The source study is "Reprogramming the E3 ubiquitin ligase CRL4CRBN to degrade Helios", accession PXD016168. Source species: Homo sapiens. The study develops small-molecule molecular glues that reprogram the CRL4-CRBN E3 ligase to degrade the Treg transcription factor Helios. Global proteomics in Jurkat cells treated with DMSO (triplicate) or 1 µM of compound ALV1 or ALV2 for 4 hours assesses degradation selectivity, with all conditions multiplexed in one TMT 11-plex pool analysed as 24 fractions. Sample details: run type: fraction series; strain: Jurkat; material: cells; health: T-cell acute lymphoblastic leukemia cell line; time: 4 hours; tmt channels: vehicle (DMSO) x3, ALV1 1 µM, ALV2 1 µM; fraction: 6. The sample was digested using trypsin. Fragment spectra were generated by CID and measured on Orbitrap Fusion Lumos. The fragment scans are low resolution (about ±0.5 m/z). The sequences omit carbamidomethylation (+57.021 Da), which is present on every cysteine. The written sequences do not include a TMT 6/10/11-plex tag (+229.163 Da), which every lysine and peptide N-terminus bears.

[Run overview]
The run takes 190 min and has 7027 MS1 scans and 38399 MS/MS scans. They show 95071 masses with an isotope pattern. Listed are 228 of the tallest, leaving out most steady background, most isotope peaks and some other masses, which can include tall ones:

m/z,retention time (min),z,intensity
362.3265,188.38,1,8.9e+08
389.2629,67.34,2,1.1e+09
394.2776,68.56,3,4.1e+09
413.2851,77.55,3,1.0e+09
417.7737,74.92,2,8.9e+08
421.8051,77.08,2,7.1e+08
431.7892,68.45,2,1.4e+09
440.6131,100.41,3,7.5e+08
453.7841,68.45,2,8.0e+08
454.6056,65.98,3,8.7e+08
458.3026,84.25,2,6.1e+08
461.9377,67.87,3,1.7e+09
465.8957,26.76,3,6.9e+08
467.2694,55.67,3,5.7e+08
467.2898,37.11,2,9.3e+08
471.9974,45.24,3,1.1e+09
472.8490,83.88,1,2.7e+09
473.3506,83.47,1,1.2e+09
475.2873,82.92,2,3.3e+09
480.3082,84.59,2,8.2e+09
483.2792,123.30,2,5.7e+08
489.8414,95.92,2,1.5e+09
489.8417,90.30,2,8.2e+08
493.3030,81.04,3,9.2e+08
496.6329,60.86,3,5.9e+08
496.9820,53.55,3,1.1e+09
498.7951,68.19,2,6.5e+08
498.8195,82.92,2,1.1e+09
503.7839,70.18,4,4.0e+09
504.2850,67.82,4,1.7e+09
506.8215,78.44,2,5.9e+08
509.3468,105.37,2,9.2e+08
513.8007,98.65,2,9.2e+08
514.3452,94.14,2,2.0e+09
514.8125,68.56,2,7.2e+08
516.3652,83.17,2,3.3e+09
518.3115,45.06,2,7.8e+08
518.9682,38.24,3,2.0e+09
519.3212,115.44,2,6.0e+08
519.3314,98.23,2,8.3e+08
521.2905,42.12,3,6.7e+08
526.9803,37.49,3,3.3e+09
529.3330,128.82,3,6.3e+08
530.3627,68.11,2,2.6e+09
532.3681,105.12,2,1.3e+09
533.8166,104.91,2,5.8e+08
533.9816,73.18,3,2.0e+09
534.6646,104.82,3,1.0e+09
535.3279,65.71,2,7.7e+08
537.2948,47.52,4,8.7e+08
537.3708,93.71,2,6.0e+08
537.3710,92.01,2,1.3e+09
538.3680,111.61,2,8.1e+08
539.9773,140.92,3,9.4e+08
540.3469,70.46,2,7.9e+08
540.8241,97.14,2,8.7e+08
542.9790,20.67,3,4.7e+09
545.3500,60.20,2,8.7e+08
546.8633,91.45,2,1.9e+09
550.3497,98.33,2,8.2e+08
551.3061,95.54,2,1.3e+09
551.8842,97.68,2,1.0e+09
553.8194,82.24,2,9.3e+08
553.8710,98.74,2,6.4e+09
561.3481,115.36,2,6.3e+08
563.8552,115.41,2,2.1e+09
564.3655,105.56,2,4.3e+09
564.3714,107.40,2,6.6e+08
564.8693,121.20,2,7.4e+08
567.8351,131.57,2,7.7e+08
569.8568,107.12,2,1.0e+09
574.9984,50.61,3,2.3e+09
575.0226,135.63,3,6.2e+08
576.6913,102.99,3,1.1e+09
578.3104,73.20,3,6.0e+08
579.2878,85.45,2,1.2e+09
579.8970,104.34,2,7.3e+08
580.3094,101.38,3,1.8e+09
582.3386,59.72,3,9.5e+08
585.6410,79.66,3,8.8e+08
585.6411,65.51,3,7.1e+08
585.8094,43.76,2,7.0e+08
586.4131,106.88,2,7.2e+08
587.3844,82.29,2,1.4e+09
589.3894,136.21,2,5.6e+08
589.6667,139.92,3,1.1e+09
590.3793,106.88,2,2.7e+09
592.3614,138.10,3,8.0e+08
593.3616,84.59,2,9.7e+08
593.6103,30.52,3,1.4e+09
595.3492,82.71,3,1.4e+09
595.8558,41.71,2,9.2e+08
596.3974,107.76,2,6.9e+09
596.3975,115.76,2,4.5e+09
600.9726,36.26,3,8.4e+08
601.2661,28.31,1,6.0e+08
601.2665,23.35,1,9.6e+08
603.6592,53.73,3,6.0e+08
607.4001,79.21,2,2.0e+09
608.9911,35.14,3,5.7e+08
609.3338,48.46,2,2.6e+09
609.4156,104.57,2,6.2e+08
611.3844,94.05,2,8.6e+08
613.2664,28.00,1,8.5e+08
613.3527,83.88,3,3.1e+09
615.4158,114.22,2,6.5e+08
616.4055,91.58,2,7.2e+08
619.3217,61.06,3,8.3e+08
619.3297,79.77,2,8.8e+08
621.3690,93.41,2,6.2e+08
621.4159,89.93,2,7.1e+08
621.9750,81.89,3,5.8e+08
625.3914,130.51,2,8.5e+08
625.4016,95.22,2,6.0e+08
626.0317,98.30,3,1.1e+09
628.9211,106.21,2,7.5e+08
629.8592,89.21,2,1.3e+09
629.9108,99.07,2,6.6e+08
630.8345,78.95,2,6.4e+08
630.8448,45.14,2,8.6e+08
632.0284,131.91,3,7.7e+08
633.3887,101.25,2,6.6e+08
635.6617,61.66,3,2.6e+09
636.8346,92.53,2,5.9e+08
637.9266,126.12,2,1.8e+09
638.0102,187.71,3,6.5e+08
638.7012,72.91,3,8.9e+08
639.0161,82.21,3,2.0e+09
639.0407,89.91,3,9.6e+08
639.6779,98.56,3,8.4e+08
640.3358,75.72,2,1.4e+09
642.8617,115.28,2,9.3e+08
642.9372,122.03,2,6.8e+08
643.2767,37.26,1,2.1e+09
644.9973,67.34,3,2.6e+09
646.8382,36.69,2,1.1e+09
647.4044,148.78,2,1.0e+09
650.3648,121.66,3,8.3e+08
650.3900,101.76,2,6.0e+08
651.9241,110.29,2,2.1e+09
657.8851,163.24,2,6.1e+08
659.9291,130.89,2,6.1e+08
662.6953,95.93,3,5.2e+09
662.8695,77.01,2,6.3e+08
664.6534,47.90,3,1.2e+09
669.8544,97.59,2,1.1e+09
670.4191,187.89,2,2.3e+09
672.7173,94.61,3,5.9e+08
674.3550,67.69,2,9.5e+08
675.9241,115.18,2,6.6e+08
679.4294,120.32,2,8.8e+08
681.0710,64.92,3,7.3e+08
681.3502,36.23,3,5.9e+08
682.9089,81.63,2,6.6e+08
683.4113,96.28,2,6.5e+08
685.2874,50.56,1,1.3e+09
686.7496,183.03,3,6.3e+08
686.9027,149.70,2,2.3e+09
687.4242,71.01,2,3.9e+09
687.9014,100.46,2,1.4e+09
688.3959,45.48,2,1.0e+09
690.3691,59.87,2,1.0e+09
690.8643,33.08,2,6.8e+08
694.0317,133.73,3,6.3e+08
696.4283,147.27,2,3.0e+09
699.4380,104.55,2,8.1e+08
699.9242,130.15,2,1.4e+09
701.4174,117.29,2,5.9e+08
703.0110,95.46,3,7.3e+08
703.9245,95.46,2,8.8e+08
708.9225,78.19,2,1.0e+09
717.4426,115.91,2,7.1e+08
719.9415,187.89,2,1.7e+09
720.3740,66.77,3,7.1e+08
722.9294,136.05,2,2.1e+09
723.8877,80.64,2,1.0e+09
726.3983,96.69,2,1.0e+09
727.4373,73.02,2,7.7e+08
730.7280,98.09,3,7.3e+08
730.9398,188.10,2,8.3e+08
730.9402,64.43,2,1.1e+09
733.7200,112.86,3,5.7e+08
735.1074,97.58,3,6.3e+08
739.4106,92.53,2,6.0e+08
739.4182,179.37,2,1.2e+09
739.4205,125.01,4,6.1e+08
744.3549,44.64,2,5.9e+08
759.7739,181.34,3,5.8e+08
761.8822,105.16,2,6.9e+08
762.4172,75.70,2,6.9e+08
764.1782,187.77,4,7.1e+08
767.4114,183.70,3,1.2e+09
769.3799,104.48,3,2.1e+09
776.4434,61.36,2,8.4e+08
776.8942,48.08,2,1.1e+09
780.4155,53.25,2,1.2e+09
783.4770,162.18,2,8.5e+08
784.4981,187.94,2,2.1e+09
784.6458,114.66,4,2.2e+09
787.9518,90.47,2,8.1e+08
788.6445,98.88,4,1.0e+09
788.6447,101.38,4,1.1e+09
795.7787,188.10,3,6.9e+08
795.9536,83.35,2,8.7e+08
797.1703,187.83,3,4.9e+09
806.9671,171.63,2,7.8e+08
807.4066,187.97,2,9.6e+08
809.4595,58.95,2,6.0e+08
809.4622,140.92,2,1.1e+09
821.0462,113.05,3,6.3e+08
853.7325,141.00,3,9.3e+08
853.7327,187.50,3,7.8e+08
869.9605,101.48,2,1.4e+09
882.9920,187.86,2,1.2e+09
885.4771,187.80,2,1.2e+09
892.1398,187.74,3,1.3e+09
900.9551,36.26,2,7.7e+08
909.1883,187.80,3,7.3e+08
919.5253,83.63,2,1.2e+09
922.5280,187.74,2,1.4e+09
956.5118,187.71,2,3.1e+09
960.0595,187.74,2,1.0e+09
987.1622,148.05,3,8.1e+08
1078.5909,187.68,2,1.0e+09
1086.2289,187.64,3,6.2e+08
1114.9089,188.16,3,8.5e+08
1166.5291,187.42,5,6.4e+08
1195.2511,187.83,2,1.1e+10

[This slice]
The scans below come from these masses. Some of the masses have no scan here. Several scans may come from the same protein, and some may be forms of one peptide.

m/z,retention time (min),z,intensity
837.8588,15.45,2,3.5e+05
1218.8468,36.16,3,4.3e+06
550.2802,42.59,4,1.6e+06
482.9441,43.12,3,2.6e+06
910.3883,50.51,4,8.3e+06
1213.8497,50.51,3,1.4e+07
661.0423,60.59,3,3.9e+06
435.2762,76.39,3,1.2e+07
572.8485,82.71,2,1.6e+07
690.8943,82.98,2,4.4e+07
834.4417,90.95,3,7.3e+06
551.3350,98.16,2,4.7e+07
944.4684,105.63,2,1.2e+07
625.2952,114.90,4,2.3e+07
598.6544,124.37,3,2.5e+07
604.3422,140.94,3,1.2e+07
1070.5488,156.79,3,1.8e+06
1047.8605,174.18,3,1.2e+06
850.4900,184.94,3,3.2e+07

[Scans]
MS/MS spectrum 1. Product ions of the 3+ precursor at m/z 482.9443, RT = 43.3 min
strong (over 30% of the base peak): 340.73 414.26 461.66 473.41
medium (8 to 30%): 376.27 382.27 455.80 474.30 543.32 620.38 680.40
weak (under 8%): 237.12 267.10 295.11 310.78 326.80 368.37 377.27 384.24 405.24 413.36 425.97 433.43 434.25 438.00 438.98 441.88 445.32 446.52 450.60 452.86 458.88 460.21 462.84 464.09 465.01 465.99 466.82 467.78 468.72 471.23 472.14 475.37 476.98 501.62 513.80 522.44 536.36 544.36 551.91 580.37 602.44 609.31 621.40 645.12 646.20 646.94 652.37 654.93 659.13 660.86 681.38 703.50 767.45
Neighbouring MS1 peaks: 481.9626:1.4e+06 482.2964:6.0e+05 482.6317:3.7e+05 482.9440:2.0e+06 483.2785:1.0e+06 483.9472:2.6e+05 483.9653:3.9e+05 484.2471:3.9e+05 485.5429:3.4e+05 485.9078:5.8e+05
Likeliest peptide: LAEHM(ox)FPK
Reliability: 99%
From: Armadillo repeat-containing X-linked protein 3 (ARMCX3, Q9UH62)
Ion assignments:
- b4++, 340.73
- y1+, 376.27
- y1+ iso1, 377.27
- y4++, 384.24
- b2+ or b5++, 414.26
- y5++, 452.86
- y2+, 473.41
- y2+ iso1, 474.30
- b7++, 536.36
- b3+, 543.32
- b3+ iso1, 544.36
- y3+, 620.38
- y3+ iso1, 621.40
- b4+, 680.40
- b4+ iso1, 681.38
- y4+, 767.45

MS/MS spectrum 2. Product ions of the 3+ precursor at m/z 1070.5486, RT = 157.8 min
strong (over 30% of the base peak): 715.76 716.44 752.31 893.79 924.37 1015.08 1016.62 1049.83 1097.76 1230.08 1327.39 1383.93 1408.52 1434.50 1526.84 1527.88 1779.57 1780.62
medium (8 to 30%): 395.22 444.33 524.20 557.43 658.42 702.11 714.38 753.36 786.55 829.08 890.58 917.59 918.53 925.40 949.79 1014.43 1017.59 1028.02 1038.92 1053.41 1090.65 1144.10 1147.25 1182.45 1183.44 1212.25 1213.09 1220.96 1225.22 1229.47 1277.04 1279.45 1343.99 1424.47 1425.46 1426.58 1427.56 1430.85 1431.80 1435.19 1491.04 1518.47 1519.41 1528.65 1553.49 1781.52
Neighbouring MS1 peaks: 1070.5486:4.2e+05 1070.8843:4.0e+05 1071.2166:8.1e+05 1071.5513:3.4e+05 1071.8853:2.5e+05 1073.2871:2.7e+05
Likeliest peptide: LTLTQMVGKPEELEEEGDVEEGYR
Reliability: 99%
From: DNA repair endonuclease XPF (ERCC4, Q92889)
Ion assignments:
- y3+, 395.22
- b2+, 444.33
- y4+, 524.20
- b3+, 557.43
- b4+, 658.42
- b9++, 715.76
- y6+, 752.31
- y6+ iso1, 753.36
- b5+, 786.55
- b11++, 829.08
- y15++, 890.58
- b12++, 893.79
- b6+, 917.59
- b6+ iso1, 918.53
- y8+, 924.37
- y8+ iso1, 925.40
- b14++, 1014.43
- b7+, 1016.62
- y9+, 1053.41
- y17++, 1097.76
- b16++, 1144.10
- y18++, 1147.25
- y10+, 1182.45
- b18++, 1230.08
- y20++, 1277.04
- b19++, 1279.45
- y21++, 1327.39
- b20++, 1343.99
- y22++, 1383.93
- b21++, 1408.52
- y12+, 1424.47
- b9+, 1430.85
- b9+ iso1, 1431.80
- y23++, 1434.50
- b23++, 1518.47
- y13+, 1553.49

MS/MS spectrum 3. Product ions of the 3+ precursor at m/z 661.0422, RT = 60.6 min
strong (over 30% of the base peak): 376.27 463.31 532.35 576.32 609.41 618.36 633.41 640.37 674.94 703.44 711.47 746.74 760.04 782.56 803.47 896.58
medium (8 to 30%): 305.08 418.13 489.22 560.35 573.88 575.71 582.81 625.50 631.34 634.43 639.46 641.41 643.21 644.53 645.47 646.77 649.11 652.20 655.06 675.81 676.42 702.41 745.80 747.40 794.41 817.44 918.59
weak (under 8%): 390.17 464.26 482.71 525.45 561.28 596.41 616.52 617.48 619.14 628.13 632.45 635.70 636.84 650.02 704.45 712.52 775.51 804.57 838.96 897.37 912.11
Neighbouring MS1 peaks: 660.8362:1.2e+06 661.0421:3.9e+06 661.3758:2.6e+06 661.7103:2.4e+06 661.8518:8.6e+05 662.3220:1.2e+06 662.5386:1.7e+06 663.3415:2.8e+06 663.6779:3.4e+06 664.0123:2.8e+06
Likeliest peptide: DNAHPAEVTALGISK
Reliability: 99%
From: WD repeat and FYVE domain-containing protein 3 (WDFY3, Q8IZQ1)
Ion assignments:
- y1+, 376.27
- b6++, 418.13
- y2+, 463.31
- y2+ iso1, 464.26
- b7++, 482.71
- b8++, 532.35
- y9++ or b9-H2O++, 573.88
- y3+, 576.32
- b9++, 582.81
- y10++, 609.41
- b10++, 618.36
- y4+, 633.41
- y4+ iso1, 634.43
- parent-H2O+++, 655.06
- b11++, 674.94
- b12++, 703.44
- b5-NH3+, 747.40
- b13++, 760.04
- b14-H2O++, 794.41
- b14++, 803.47
- y6+ or b6-H2O+, 817.44
- y7+, 918.59

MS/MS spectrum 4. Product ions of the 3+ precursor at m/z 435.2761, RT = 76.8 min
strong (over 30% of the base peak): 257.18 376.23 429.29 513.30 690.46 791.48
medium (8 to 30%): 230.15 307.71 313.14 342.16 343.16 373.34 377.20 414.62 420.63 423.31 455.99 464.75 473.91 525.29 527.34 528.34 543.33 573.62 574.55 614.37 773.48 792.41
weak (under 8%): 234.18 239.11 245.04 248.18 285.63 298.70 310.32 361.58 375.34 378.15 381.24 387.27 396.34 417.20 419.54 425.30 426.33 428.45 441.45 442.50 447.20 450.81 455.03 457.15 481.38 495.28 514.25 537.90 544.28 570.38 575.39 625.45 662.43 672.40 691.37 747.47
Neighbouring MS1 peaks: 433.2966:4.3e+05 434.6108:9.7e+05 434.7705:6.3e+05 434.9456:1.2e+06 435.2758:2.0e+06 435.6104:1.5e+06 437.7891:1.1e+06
Likeliest peptide: LLSFTHK
Reliability: 99%
From: von Willebrand factor A domain-containing protein 8 (VWA8, A3KMH1)
Ion assignments:
- y2++, 257.18
- y3++, 307.71
- y1+, 376.23
- y1+ iso1, 377.20
- y4++, 381.24
- parent-H2O+++, 429.29
- b6++, 464.75
- y6++, 481.38
- y2-H2O+, 495.28
- y2+, 513.30
- y2+ iso1, 514.25
- b3-H2O+, 525.29
- b3+, 543.33
- b3+ iso1, 544.28
- y3+, 614.37
- b4-H2O+, 672.40
- b4+, 690.46
- b4+ iso1, 691.37
- b5-H2O+, 773.48
- b5+, 791.48
- b5+ iso1, 792.41

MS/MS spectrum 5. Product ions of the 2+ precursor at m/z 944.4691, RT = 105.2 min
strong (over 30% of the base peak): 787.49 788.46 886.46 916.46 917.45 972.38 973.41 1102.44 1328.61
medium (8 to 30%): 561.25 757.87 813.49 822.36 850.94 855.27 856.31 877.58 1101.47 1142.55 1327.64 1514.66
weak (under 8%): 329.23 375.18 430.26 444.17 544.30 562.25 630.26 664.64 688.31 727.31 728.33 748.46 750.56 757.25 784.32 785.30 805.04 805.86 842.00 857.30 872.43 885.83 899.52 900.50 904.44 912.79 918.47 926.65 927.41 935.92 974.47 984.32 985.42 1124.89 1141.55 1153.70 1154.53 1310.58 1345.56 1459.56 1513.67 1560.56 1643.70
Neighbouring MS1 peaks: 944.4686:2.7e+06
Likeliest peptide: VTNGSVEPQGEWEGAV
Reliability: 99%
From: Protein GPR107 (GPR107, Q5VW38)
Ion assignments:
- b1+, 329.23
- y4+, 375.18
- b2+, 430.26
- b3+, 544.30
- y5+, 561.25
- b5+, 688.31
- b6+, 787.49
- b7-NH3+, 899.52
- b7-NH3+ iso1, 900.50
- b7+, 916.46
- y9+, 972.38
- y10+, 1101.47
- b9+, 1141.55
- b11-NH3+, 1310.58
- b11+, 1327.64
- b12+, 1513.67

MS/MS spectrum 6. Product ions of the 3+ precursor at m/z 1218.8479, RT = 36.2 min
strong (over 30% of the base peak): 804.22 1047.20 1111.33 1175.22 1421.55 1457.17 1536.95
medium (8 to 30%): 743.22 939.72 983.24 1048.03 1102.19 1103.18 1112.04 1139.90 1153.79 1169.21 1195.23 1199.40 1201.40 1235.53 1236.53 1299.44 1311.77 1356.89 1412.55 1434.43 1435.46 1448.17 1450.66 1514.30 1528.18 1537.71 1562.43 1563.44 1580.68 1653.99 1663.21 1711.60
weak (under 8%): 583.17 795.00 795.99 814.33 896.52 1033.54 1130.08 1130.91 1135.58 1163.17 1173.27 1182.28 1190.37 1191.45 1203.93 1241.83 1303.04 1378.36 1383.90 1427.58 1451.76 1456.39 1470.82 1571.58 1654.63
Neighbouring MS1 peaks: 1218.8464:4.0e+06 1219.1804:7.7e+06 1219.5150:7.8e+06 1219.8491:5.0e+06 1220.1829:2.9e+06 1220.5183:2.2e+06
Likeliest peptide: TPSLSSSGSSDGGTRPSSSQQGFGDDEACSM(ox)DTN
Reliability: 99%
From: Ubiquitin carboxyl-terminal hydrolase 4 (USP4, Q13107)
Ion assignments:
- y5+, 583.17
- y6+, 743.22
- b15++, 804.22
- y7+, 814.33
- b18++, 939.72
- b19++, 983.24
- b9+, 1033.54
- b20++, 1047.20
- b21-H2O++, 1102.19
- y20++, 1103.18
- b21++, 1111.33
- b22++, 1139.90
- y21++, 1153.79
- y10+, 1173.27
- y22++, 1182.28
- y23-H2O++, 1201.40
- b11+, 1235.53
- b11+ iso1, 1236.53
- b24++, 1241.83
- b25++, 1299.44
- y25++, 1311.77
- b26++, 1356.89
- b27-NH3++ or b27-H2O++, 1412.55
- b27++, 1421.55
- y13+, 1434.43
- y13+ iso1, 1435.46
- b14+, 1450.66
- b14+ iso1, 1451.76
- y29++, 1470.82
- y30++, 1514.30
- b29++, 1536.95
- y14+, 1562.43
- y14+ iso1, 1563.44
- b30++, 1580.68
- b32++, 1711.60

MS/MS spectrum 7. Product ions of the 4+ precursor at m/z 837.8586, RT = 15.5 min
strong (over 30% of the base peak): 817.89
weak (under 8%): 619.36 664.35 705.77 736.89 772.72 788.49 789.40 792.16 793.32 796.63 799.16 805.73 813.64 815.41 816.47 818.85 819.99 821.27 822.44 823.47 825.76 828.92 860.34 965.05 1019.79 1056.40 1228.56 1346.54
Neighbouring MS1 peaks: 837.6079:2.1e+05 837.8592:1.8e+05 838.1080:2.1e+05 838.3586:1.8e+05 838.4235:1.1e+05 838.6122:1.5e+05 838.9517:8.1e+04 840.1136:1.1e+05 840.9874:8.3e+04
Likeliest peptide: none found

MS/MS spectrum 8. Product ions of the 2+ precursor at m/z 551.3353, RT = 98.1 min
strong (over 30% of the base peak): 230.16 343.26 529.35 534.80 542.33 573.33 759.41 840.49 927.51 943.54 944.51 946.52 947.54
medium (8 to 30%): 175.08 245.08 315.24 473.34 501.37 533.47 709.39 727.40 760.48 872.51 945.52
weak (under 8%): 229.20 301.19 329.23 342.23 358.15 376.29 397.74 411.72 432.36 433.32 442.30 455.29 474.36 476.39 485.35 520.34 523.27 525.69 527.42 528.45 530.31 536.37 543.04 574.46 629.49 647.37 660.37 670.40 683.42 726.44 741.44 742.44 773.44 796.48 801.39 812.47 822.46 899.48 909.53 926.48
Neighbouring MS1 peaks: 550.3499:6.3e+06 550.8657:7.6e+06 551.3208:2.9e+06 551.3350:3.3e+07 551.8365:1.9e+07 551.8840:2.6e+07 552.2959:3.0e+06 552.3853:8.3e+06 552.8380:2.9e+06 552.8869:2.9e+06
Likeliest peptide: LWPTLSR
Reliability: 99%
From: Myotubularin-related protein 5 (SBF1, O95248)
Ion assignments:
- y1+, 175.08
- y2-NH3+, 245.08
- a1+, 315.24
- b1+, 343.26
- y3-NH3+, 358.15
- y4+, 476.39
- a2+, 501.37
- b2+, 529.35
- b2+ iso1, 530.31
- parent-H2O++, 542.33
- y5+, 573.33
- y5+ iso1, 574.46
- b4-H2O+, 709.39
- b4+, 727.40
- y6-H2O+, 741.44
- y6+, 759.41
- y6+ iso1, 760.48
- a5+, 812.47
- b5-H2O+, 822.46
- b5+, 840.49
- b6-H2O+, 909.53
- b6+, 927.51

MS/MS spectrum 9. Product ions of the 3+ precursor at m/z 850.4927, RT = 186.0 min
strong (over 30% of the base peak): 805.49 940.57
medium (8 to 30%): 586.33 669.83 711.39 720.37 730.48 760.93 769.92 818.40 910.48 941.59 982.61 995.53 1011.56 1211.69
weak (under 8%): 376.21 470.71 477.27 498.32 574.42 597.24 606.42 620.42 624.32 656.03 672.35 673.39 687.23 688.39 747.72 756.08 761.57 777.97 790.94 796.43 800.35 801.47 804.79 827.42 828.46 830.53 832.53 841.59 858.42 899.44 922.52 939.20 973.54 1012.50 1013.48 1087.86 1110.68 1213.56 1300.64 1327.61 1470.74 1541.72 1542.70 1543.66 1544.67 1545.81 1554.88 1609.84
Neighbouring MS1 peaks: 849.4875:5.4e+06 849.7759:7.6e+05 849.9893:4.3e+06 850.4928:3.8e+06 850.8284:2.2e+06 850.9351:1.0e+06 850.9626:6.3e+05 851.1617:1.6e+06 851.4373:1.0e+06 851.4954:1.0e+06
Likeliest peptide: TANGVWHPFVTVAPLGSPLK
Reliability: 99%
From: von Willebrand factor A domain-containing protein 8 (VWA8, A3KMH1)
Ion assignments:
- y1+, 376.21
- y3+, 586.33
- y10++, 606.42
- b9++, 620.42
- y11++, 656.03
- b10++, 669.83
- b5+, 672.35
- y4+, 673.39
- b11-H2O++, 711.39
- b11++ or y12-H2O++, 720.37
- y5+, 730.48
- b12-H2O++, 760.93
- b12++, 769.92
- y13++, 777.97
- b13-H2O++, 796.43
- b13++, 805.49
- b6+, 858.42
- b15++, 910.48
- y7-H2O+, 922.52
- b16++, 939.20
- y7+, 940.57
- y7+ iso1, 941.59
- b17++, 982.61
- b7+, 995.53
- y8+, 1011.56
- y8+ iso1, 1012.50
- y9+, 1110.68
- y10+, 1211.69
- y13+, 1554.88
- b13+, 1609.84

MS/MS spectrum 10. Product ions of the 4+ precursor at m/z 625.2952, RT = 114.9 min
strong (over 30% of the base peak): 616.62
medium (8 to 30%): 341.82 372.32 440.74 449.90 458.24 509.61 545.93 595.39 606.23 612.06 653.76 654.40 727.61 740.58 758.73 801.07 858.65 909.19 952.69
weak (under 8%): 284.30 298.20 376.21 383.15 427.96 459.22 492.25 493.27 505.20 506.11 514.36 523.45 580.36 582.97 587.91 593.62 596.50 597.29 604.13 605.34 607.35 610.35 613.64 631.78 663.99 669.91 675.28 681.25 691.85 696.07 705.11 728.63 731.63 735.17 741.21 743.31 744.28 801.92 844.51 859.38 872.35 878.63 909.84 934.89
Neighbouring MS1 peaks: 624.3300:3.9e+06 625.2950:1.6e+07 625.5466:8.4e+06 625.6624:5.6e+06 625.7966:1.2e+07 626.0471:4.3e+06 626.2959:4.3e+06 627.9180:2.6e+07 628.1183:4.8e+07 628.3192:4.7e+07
Likeliest peptide: LDHSTDFFSEAFEHNGRPY
Reliability: 99%
From: 1,4-alpha-glucan-branching enzyme (GBE1, Q04446)
Ion assignments:
- b4++, 341.82
- y6++, 372.32
- b6++, 449.90
- b2+, 458.24
- b2+ iso1, 459.22
- y4+, 492.25
- y9++, 545.93
- b3+, 595.39
- y5+, 606.23
- y5+ iso1, 607.35
- y10++, 610.35
- y11++, 653.76
- y12++, 727.61
- b11++, 740.58
- y6+, 743.31
- y13++, 801.07
- y14++, 858.65
- y7+, 872.35
- y15++, 909.19
- y16++, 952.69

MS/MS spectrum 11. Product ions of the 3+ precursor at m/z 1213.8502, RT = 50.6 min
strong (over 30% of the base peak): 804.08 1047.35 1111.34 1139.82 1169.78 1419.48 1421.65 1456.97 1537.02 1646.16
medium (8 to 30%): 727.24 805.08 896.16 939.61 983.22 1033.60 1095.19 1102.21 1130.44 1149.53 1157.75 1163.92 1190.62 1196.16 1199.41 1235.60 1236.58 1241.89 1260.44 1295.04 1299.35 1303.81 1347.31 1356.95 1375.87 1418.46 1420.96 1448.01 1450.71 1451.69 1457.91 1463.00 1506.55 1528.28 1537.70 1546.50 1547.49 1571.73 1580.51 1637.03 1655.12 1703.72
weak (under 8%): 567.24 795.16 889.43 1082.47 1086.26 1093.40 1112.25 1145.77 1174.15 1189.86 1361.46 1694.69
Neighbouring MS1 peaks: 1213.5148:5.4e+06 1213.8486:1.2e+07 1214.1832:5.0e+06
Compared with scan 6, this peptide measures about 14.99 Da lighter. Recurring here: scan 6's b20++, b21++, b22++, b24++, b26++, b27++, b29++ and b30++. Moved by the same mass, divided by the ion's charge: that scan's y25++ to 1303.81, y29++ to 1463.00, y30++ to 1506.55.
Likeliest peptide: TPSLSSSGSSDGGTRPSSSQ(deam)QGFGDDEACSMDTN
Reliability: 55%
Alternative assignments: TPSLSSSGSSDGGTRPSSSQQ(deam)GFGDDEACSMDTN (25%); TPSLSSSGSSDGGTRPSSSQQGFGDDEACSMDTN at M+1 (10%)
From: Ubiquitin carboxyl-terminal hydrolase 4 (USP4, Q13107)
Ion assignments (best match):
- y5+, 567.24
- y6+, 727.24
- b15++, 804.08
- b7+, 889.43
- b17++, 896.16
- b18++, 939.61
- b19++, 983.22
- b9+, 1033.60
- b20++, 1047.35
- b21++, 1111.34
- b22++, 1139.82
- y21++, 1145.77
- b11+, 1235.60
- b11+ iso1, 1236.58
- b24++, 1241.89
- y24++, 1260.44
- y25-H2O++, 1295.04
- y25++, 1303.81
- b26++, 1356.95
- y12+, 1361.46
- y27++, 1375.87
- y13+, 1418.46
- y28++, 1419.48
- b27++, 1421.65
- b14+, 1450.71
- b14+ iso1, 1451.69
- b28++, 1456.97
- y29++, 1463.00
- y30++, 1506.55
- b29-H2O++, 1528.28
- b29++, 1537.02
- y14+, 1546.50
- y14+ iso1, 1547.49
- b30-H2O++, 1571.73
- b30++, 1580.51
- b31++, 1646.16
- y33++, 1655.12
- b32-H2O++, 1694.69
- b32++ or b16+, 1703.72

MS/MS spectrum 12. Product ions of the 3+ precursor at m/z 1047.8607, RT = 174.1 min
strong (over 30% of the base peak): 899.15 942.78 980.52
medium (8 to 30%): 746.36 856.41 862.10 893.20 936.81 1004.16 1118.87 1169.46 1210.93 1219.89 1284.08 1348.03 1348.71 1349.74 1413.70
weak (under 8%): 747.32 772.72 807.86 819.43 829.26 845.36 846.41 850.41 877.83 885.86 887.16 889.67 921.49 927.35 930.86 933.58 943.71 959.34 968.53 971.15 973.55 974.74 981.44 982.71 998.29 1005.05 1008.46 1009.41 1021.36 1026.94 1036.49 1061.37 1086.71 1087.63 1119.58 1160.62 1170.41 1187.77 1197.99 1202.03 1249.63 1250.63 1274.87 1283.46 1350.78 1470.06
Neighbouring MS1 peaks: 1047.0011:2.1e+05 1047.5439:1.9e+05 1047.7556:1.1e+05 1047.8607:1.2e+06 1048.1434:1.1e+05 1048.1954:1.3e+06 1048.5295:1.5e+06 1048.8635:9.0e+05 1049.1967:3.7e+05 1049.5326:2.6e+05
Likeliest peptide: no reliable match

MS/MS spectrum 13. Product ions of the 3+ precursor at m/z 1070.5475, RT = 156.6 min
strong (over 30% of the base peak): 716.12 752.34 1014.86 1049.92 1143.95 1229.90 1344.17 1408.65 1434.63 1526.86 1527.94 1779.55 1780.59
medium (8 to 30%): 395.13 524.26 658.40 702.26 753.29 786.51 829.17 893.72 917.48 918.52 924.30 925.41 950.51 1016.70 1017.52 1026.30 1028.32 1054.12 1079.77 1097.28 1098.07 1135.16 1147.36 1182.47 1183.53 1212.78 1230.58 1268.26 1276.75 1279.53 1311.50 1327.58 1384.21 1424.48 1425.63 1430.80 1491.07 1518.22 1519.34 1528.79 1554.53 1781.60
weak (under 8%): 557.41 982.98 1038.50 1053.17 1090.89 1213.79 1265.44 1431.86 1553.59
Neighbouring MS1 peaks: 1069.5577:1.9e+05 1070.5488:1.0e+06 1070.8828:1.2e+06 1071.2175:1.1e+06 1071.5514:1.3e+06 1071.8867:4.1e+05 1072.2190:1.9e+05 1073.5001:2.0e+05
The same precursor as scan 2. Shared peaks include scan 2's y8+, y10+, y12+, y13+, y18++, y20++, y21++ and y23++.
Likeliest peptide: LTLTQMVGKPEELEEEGDVEEGYR
Reliability: 99%
From: DNA repair endonuclease XPF (ERCC4, Q92889)
Ion assignments:
- y3+, 395.13
- y4+, 524.26
- b3+, 557.41
- b4+, 658.40
- b9++, 716.12
- y6+, 752.34
- y6+ iso1, 753.29
- b5+, 786.51
- b11++, 829.17
- b12++, 893.72
- b6+, 917.48
- y8+, 924.30
- y8+ iso1, 925.41
- b13++ or y23-H2O+++, 950.51
- b14++, 1014.86
- b7+, 1016.70
- b7+ iso1, 1017.52
- b16++, 1143.95
- y18++, 1147.36
- y10+, 1182.47
- y19++, 1212.78
- b18++, 1229.90
- y20++, 1276.75
- b19++, 1279.53
- y11+, 1311.50
- y21++, 1327.58
- b20++, 1344.17
- b21++, 1408.65
- y12+, 1424.48
- b9+, 1430.80
- b9+ iso1, 1431.86
- y23++, 1434.63
- b23++, 1518.22
- y13+, 1553.59
- y15+, 1779.55

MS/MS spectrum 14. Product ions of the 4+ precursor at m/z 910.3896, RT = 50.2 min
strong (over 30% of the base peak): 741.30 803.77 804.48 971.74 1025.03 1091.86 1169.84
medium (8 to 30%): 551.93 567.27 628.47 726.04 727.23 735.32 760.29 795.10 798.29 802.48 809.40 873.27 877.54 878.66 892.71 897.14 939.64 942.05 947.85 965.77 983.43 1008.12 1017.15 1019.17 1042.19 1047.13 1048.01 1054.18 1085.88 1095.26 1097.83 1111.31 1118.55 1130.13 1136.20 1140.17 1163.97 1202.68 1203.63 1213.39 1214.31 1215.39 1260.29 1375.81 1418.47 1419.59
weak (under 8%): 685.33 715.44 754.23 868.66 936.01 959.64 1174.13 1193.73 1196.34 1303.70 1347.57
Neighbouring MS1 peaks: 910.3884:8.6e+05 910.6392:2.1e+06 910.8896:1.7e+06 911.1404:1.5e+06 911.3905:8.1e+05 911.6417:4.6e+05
Against scan 6, this peptide measures about 15.99 Da lighter. Recurring here: scan 6's b15++, b18++, b19++, b20++ and b21++. Shifted by that mass, divided by the ion's charge: scan 6's y5+ to 567.27, y6+ to 727.23, y7+ to 798.29, y13+ to 1418.47, y20++ to 1095.26.
Likeliest peptide: TPSLSSSGSSDGGTRPSSSQQGFGDDEACSMDTN
Reliability: 99%
From: Ubiquitin carboxyl-terminal hydrolase 4 (USP4, Q13107)
Ion assignments:
- y5+, 567.27
- b4+, 628.47
- b5+, 715.44
- y6+, 727.23
- y7+, 798.29
- b6+, 802.48
- b15++, 803.77
- b18++, 939.64
- y18-H2O++, 959.64
- b19++, 983.43
- y9+, 1042.19
- b20++, 1047.13
- y20++, 1095.26
- b21++, 1111.31
- y22++, 1174.13
- y11-H2O+, 1196.34
- y23++, 1202.68
- b23++, 1213.39
- y11+, 1214.31
- y11+ iso1, 1215.39
- y24++, 1260.29
- y25++, 1303.70
- y27++, 1375.81
- y13+, 1418.47
- y13+ iso1, 1419.59

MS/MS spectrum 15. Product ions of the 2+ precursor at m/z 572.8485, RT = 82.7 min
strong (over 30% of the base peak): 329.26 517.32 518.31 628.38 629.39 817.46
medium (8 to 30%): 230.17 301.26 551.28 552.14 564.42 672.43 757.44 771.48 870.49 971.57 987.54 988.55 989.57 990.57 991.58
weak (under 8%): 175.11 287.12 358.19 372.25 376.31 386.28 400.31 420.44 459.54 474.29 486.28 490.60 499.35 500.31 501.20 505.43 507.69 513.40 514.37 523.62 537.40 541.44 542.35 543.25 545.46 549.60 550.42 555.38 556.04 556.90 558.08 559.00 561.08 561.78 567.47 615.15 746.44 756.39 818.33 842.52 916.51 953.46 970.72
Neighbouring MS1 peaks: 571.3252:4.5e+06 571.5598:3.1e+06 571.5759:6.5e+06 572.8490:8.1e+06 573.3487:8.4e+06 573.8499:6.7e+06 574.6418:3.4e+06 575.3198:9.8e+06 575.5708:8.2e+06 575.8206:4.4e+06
Likeliest peptide: GLLDQLTR
Reliability: 95%
From: Integrator complex subunit 6-like (INTS6L, Q5JSJ4)
Ion assignments:
- y1+, 175.11
- b1+, 287.12
- b2+, 400.31
- y4-H2O+, 499.35
- y4-NH3+, 500.31
- b3+, 513.40
- y4+, 517.32
- b4+, 628.38
- b5+, 756.39
- b7-NH3+, 953.46
- b7+, 970.72

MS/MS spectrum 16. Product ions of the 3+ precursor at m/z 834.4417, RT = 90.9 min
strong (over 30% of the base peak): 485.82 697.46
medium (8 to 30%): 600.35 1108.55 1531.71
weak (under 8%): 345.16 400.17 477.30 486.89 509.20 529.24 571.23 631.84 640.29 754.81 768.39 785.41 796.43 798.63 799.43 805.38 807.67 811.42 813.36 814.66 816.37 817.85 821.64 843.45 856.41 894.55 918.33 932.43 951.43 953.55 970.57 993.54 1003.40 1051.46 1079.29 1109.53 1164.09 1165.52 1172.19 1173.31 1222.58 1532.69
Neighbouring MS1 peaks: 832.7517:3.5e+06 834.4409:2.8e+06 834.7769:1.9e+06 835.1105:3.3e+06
Likeliest peptide: DALAPPQAN(deam)GGPPDPGFLRPQR
Reliability: 95%
From: Myotubularin-related protein 5 (SBF1, O95248)
Ion assignments:
- b1+, 345.16
- y3+, 400.17
- y8++, 485.82
- b3+, 529.24
- b4+, 600.35
- y13++ or b5+, 697.46
- y14++, 754.81
- y6+, 816.37
- y7-NH3+, 856.41
- y18++, 951.43
- y8+, 970.57
- b8+, 993.54
- b9+, 1108.55
- b9+ iso1, 1109.53
- b11+, 1222.58
- b14+, 1531.71
- b14+ iso1, 1532.69

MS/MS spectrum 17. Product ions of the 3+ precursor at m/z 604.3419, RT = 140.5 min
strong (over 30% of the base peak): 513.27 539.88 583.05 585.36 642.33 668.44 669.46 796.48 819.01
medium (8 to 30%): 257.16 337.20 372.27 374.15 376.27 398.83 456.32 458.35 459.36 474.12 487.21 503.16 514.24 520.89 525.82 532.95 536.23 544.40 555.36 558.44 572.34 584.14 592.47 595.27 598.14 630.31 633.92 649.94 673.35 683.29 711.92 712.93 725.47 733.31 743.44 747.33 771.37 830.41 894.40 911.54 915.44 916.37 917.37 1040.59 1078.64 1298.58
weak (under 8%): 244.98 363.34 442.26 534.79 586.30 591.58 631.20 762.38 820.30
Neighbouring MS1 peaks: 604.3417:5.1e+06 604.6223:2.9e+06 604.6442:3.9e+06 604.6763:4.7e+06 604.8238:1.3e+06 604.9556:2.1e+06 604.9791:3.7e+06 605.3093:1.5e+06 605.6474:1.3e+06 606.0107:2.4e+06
Likeliest peptide: LVLLGADEEEPQLR
Reliability: 99%
From: Thiamine-triphosphatase (THTPA, Q9BU02)
Ion assignments:
- y4++, 257.16
- b5++, 363.34
- b2+, 442.26
- b7++, 456.32
- y4+, 513.27
- y4+ iso1, 514.24
- b8++, 520.89
- y9-H2O++, 534.79
- b3+, 555.36
- y10++, 572.34
- b9++, 585.36
- y5+, 642.33
- b10++, 649.94
- b4+, 668.44
- b5+, 725.47
- b12++, 762.38
- y6+, 771.37
- b6+, 796.48
- b13++, 819.01
- b7+, 911.54
- b8+, 1040.59
- b10+, 1298.58

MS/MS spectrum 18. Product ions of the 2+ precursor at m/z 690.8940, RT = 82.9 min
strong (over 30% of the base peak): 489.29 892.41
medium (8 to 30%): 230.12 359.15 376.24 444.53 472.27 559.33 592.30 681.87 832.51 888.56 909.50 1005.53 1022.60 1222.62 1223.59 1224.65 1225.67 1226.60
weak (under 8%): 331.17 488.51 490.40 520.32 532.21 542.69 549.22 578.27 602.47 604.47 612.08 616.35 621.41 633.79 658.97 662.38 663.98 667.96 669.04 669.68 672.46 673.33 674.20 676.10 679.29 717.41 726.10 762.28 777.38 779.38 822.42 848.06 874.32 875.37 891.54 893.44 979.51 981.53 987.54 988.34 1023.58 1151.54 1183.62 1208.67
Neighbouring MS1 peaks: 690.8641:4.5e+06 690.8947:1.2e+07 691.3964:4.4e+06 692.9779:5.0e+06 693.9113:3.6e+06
Likeliest peptide: EISMSDLK
Reliability: 99%
From: Exocyst complex component 6 (EXOC6, Q8TAG9)
Ion assignments:
- a1+, 331.17
- b1+, 359.15
- y1+, 376.24
- b2+, 472.27
- y2+, 489.29
- y2+ iso1, 490.40
- b3+, 559.33
- y3+, 604.47
- a4+, 662.38
- b4-H2O+, 672.46
- parent-H2O++, 681.87
- b5+, 777.38
- y5+, 822.42
- b6-H2O+, 874.32
- y6-H2O+, 891.54
- b6+, 892.41
- b6+ iso1, 893.44
- y6+, 909.50
- b7-H2O+, 987.54
- b7+, 1005.53
- y7+, 1022.60
- y7+ iso1, 1023.58

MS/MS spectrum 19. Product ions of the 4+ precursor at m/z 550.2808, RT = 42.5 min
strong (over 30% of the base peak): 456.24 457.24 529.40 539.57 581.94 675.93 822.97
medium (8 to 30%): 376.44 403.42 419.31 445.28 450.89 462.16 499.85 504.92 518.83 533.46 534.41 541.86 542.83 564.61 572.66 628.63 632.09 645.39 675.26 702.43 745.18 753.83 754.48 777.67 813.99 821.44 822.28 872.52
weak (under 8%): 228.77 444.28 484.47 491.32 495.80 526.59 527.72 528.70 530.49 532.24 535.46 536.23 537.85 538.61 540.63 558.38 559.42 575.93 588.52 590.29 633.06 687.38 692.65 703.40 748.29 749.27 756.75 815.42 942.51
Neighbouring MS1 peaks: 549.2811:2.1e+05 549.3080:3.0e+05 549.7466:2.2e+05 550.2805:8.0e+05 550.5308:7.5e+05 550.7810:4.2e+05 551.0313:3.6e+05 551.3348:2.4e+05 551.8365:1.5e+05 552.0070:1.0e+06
Likeliest peptide: NTLSGFSSAHMGSHVPSPR
Reliability: 98%
From: a variant or close relative of Myotubularin-related protein 5 (SBF1, O95248)
Ion assignments:
- y4++, 228.77
- b2+, 445.28
- y13+++, 450.89
- y4+, 456.24
- y4+ iso1, 457.24
- y9++, 484.47
- y14+++, 499.85
- y15+++, 518.83
- b3+, 558.38
- b15+++, 581.94
- y11++, 588.52
- y12++, 632.09
- b4+, 645.39
- y13++ or y6-NH3+, 675.26
- b5+, 702.43
- b5+ iso1, 703.40
- b13++, 753.83
- y15++, 777.67

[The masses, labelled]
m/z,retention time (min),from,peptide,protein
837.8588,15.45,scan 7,unlabelled,-
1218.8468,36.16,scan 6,TPSLSSSGSSDGGTRPSSSQQGFGDDEACSM(ox)DTN,USP4
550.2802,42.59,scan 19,NTLSGFSSAHMGSHVPSPR,a variant or close relative of SBF1
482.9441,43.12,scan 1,LAEHM(ox)FPK,ARMCX3
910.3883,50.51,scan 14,TPSLSSSGSSDGGTRPSSSQQGFGDDEACSMDTN,USP4
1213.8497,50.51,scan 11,TPSLSSSGSSDGGTRPSSSQ(deam)QGFGDDEACSMDTN (uncertain),USP4
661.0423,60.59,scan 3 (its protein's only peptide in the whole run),DNAHPAEVTALGISK,WDFY3 (rests on one peptide)
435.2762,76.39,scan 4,LLSFTHK,VWA8
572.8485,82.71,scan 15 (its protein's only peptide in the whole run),GLLDQLTR,INTS6L (rests on one peptide)
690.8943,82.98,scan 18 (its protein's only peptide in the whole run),EISMSDLK,EXOC6 (rests on one peptide)
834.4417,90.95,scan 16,DALAPPQAN(deam)GGPPDPGFLRPQR,SBF1
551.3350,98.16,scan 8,LWPTLSR,SBF1
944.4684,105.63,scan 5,VTNGSVEPQGEWEGAV,GPR107
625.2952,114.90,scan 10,LDHSTDFFSEAFEHNGRPY,GBE1
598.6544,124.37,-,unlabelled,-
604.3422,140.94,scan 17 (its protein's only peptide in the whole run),LVLLGADEEEPQLR,THTPA (rests on one peptide)
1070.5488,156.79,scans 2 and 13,LTLTQMVGKPEELEEEGDVEEGYR,ERCC4
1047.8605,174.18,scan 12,unlabelled,-
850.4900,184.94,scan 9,TANGVWHPFVTVAPLGSPLK,VWA8

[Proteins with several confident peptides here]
- Scans 4 and 9: 2 peptides of von Willebrand factor A domain-containing protein 8 (VWA8, A3KMH1). These scans cover residues 635-641 and 1160-1179 of its 1905 residues.
- Scans 8, 16 and 19: 3 peptides of Myotubularin-related protein 5 (SBF1, O95248) or of its close relatives.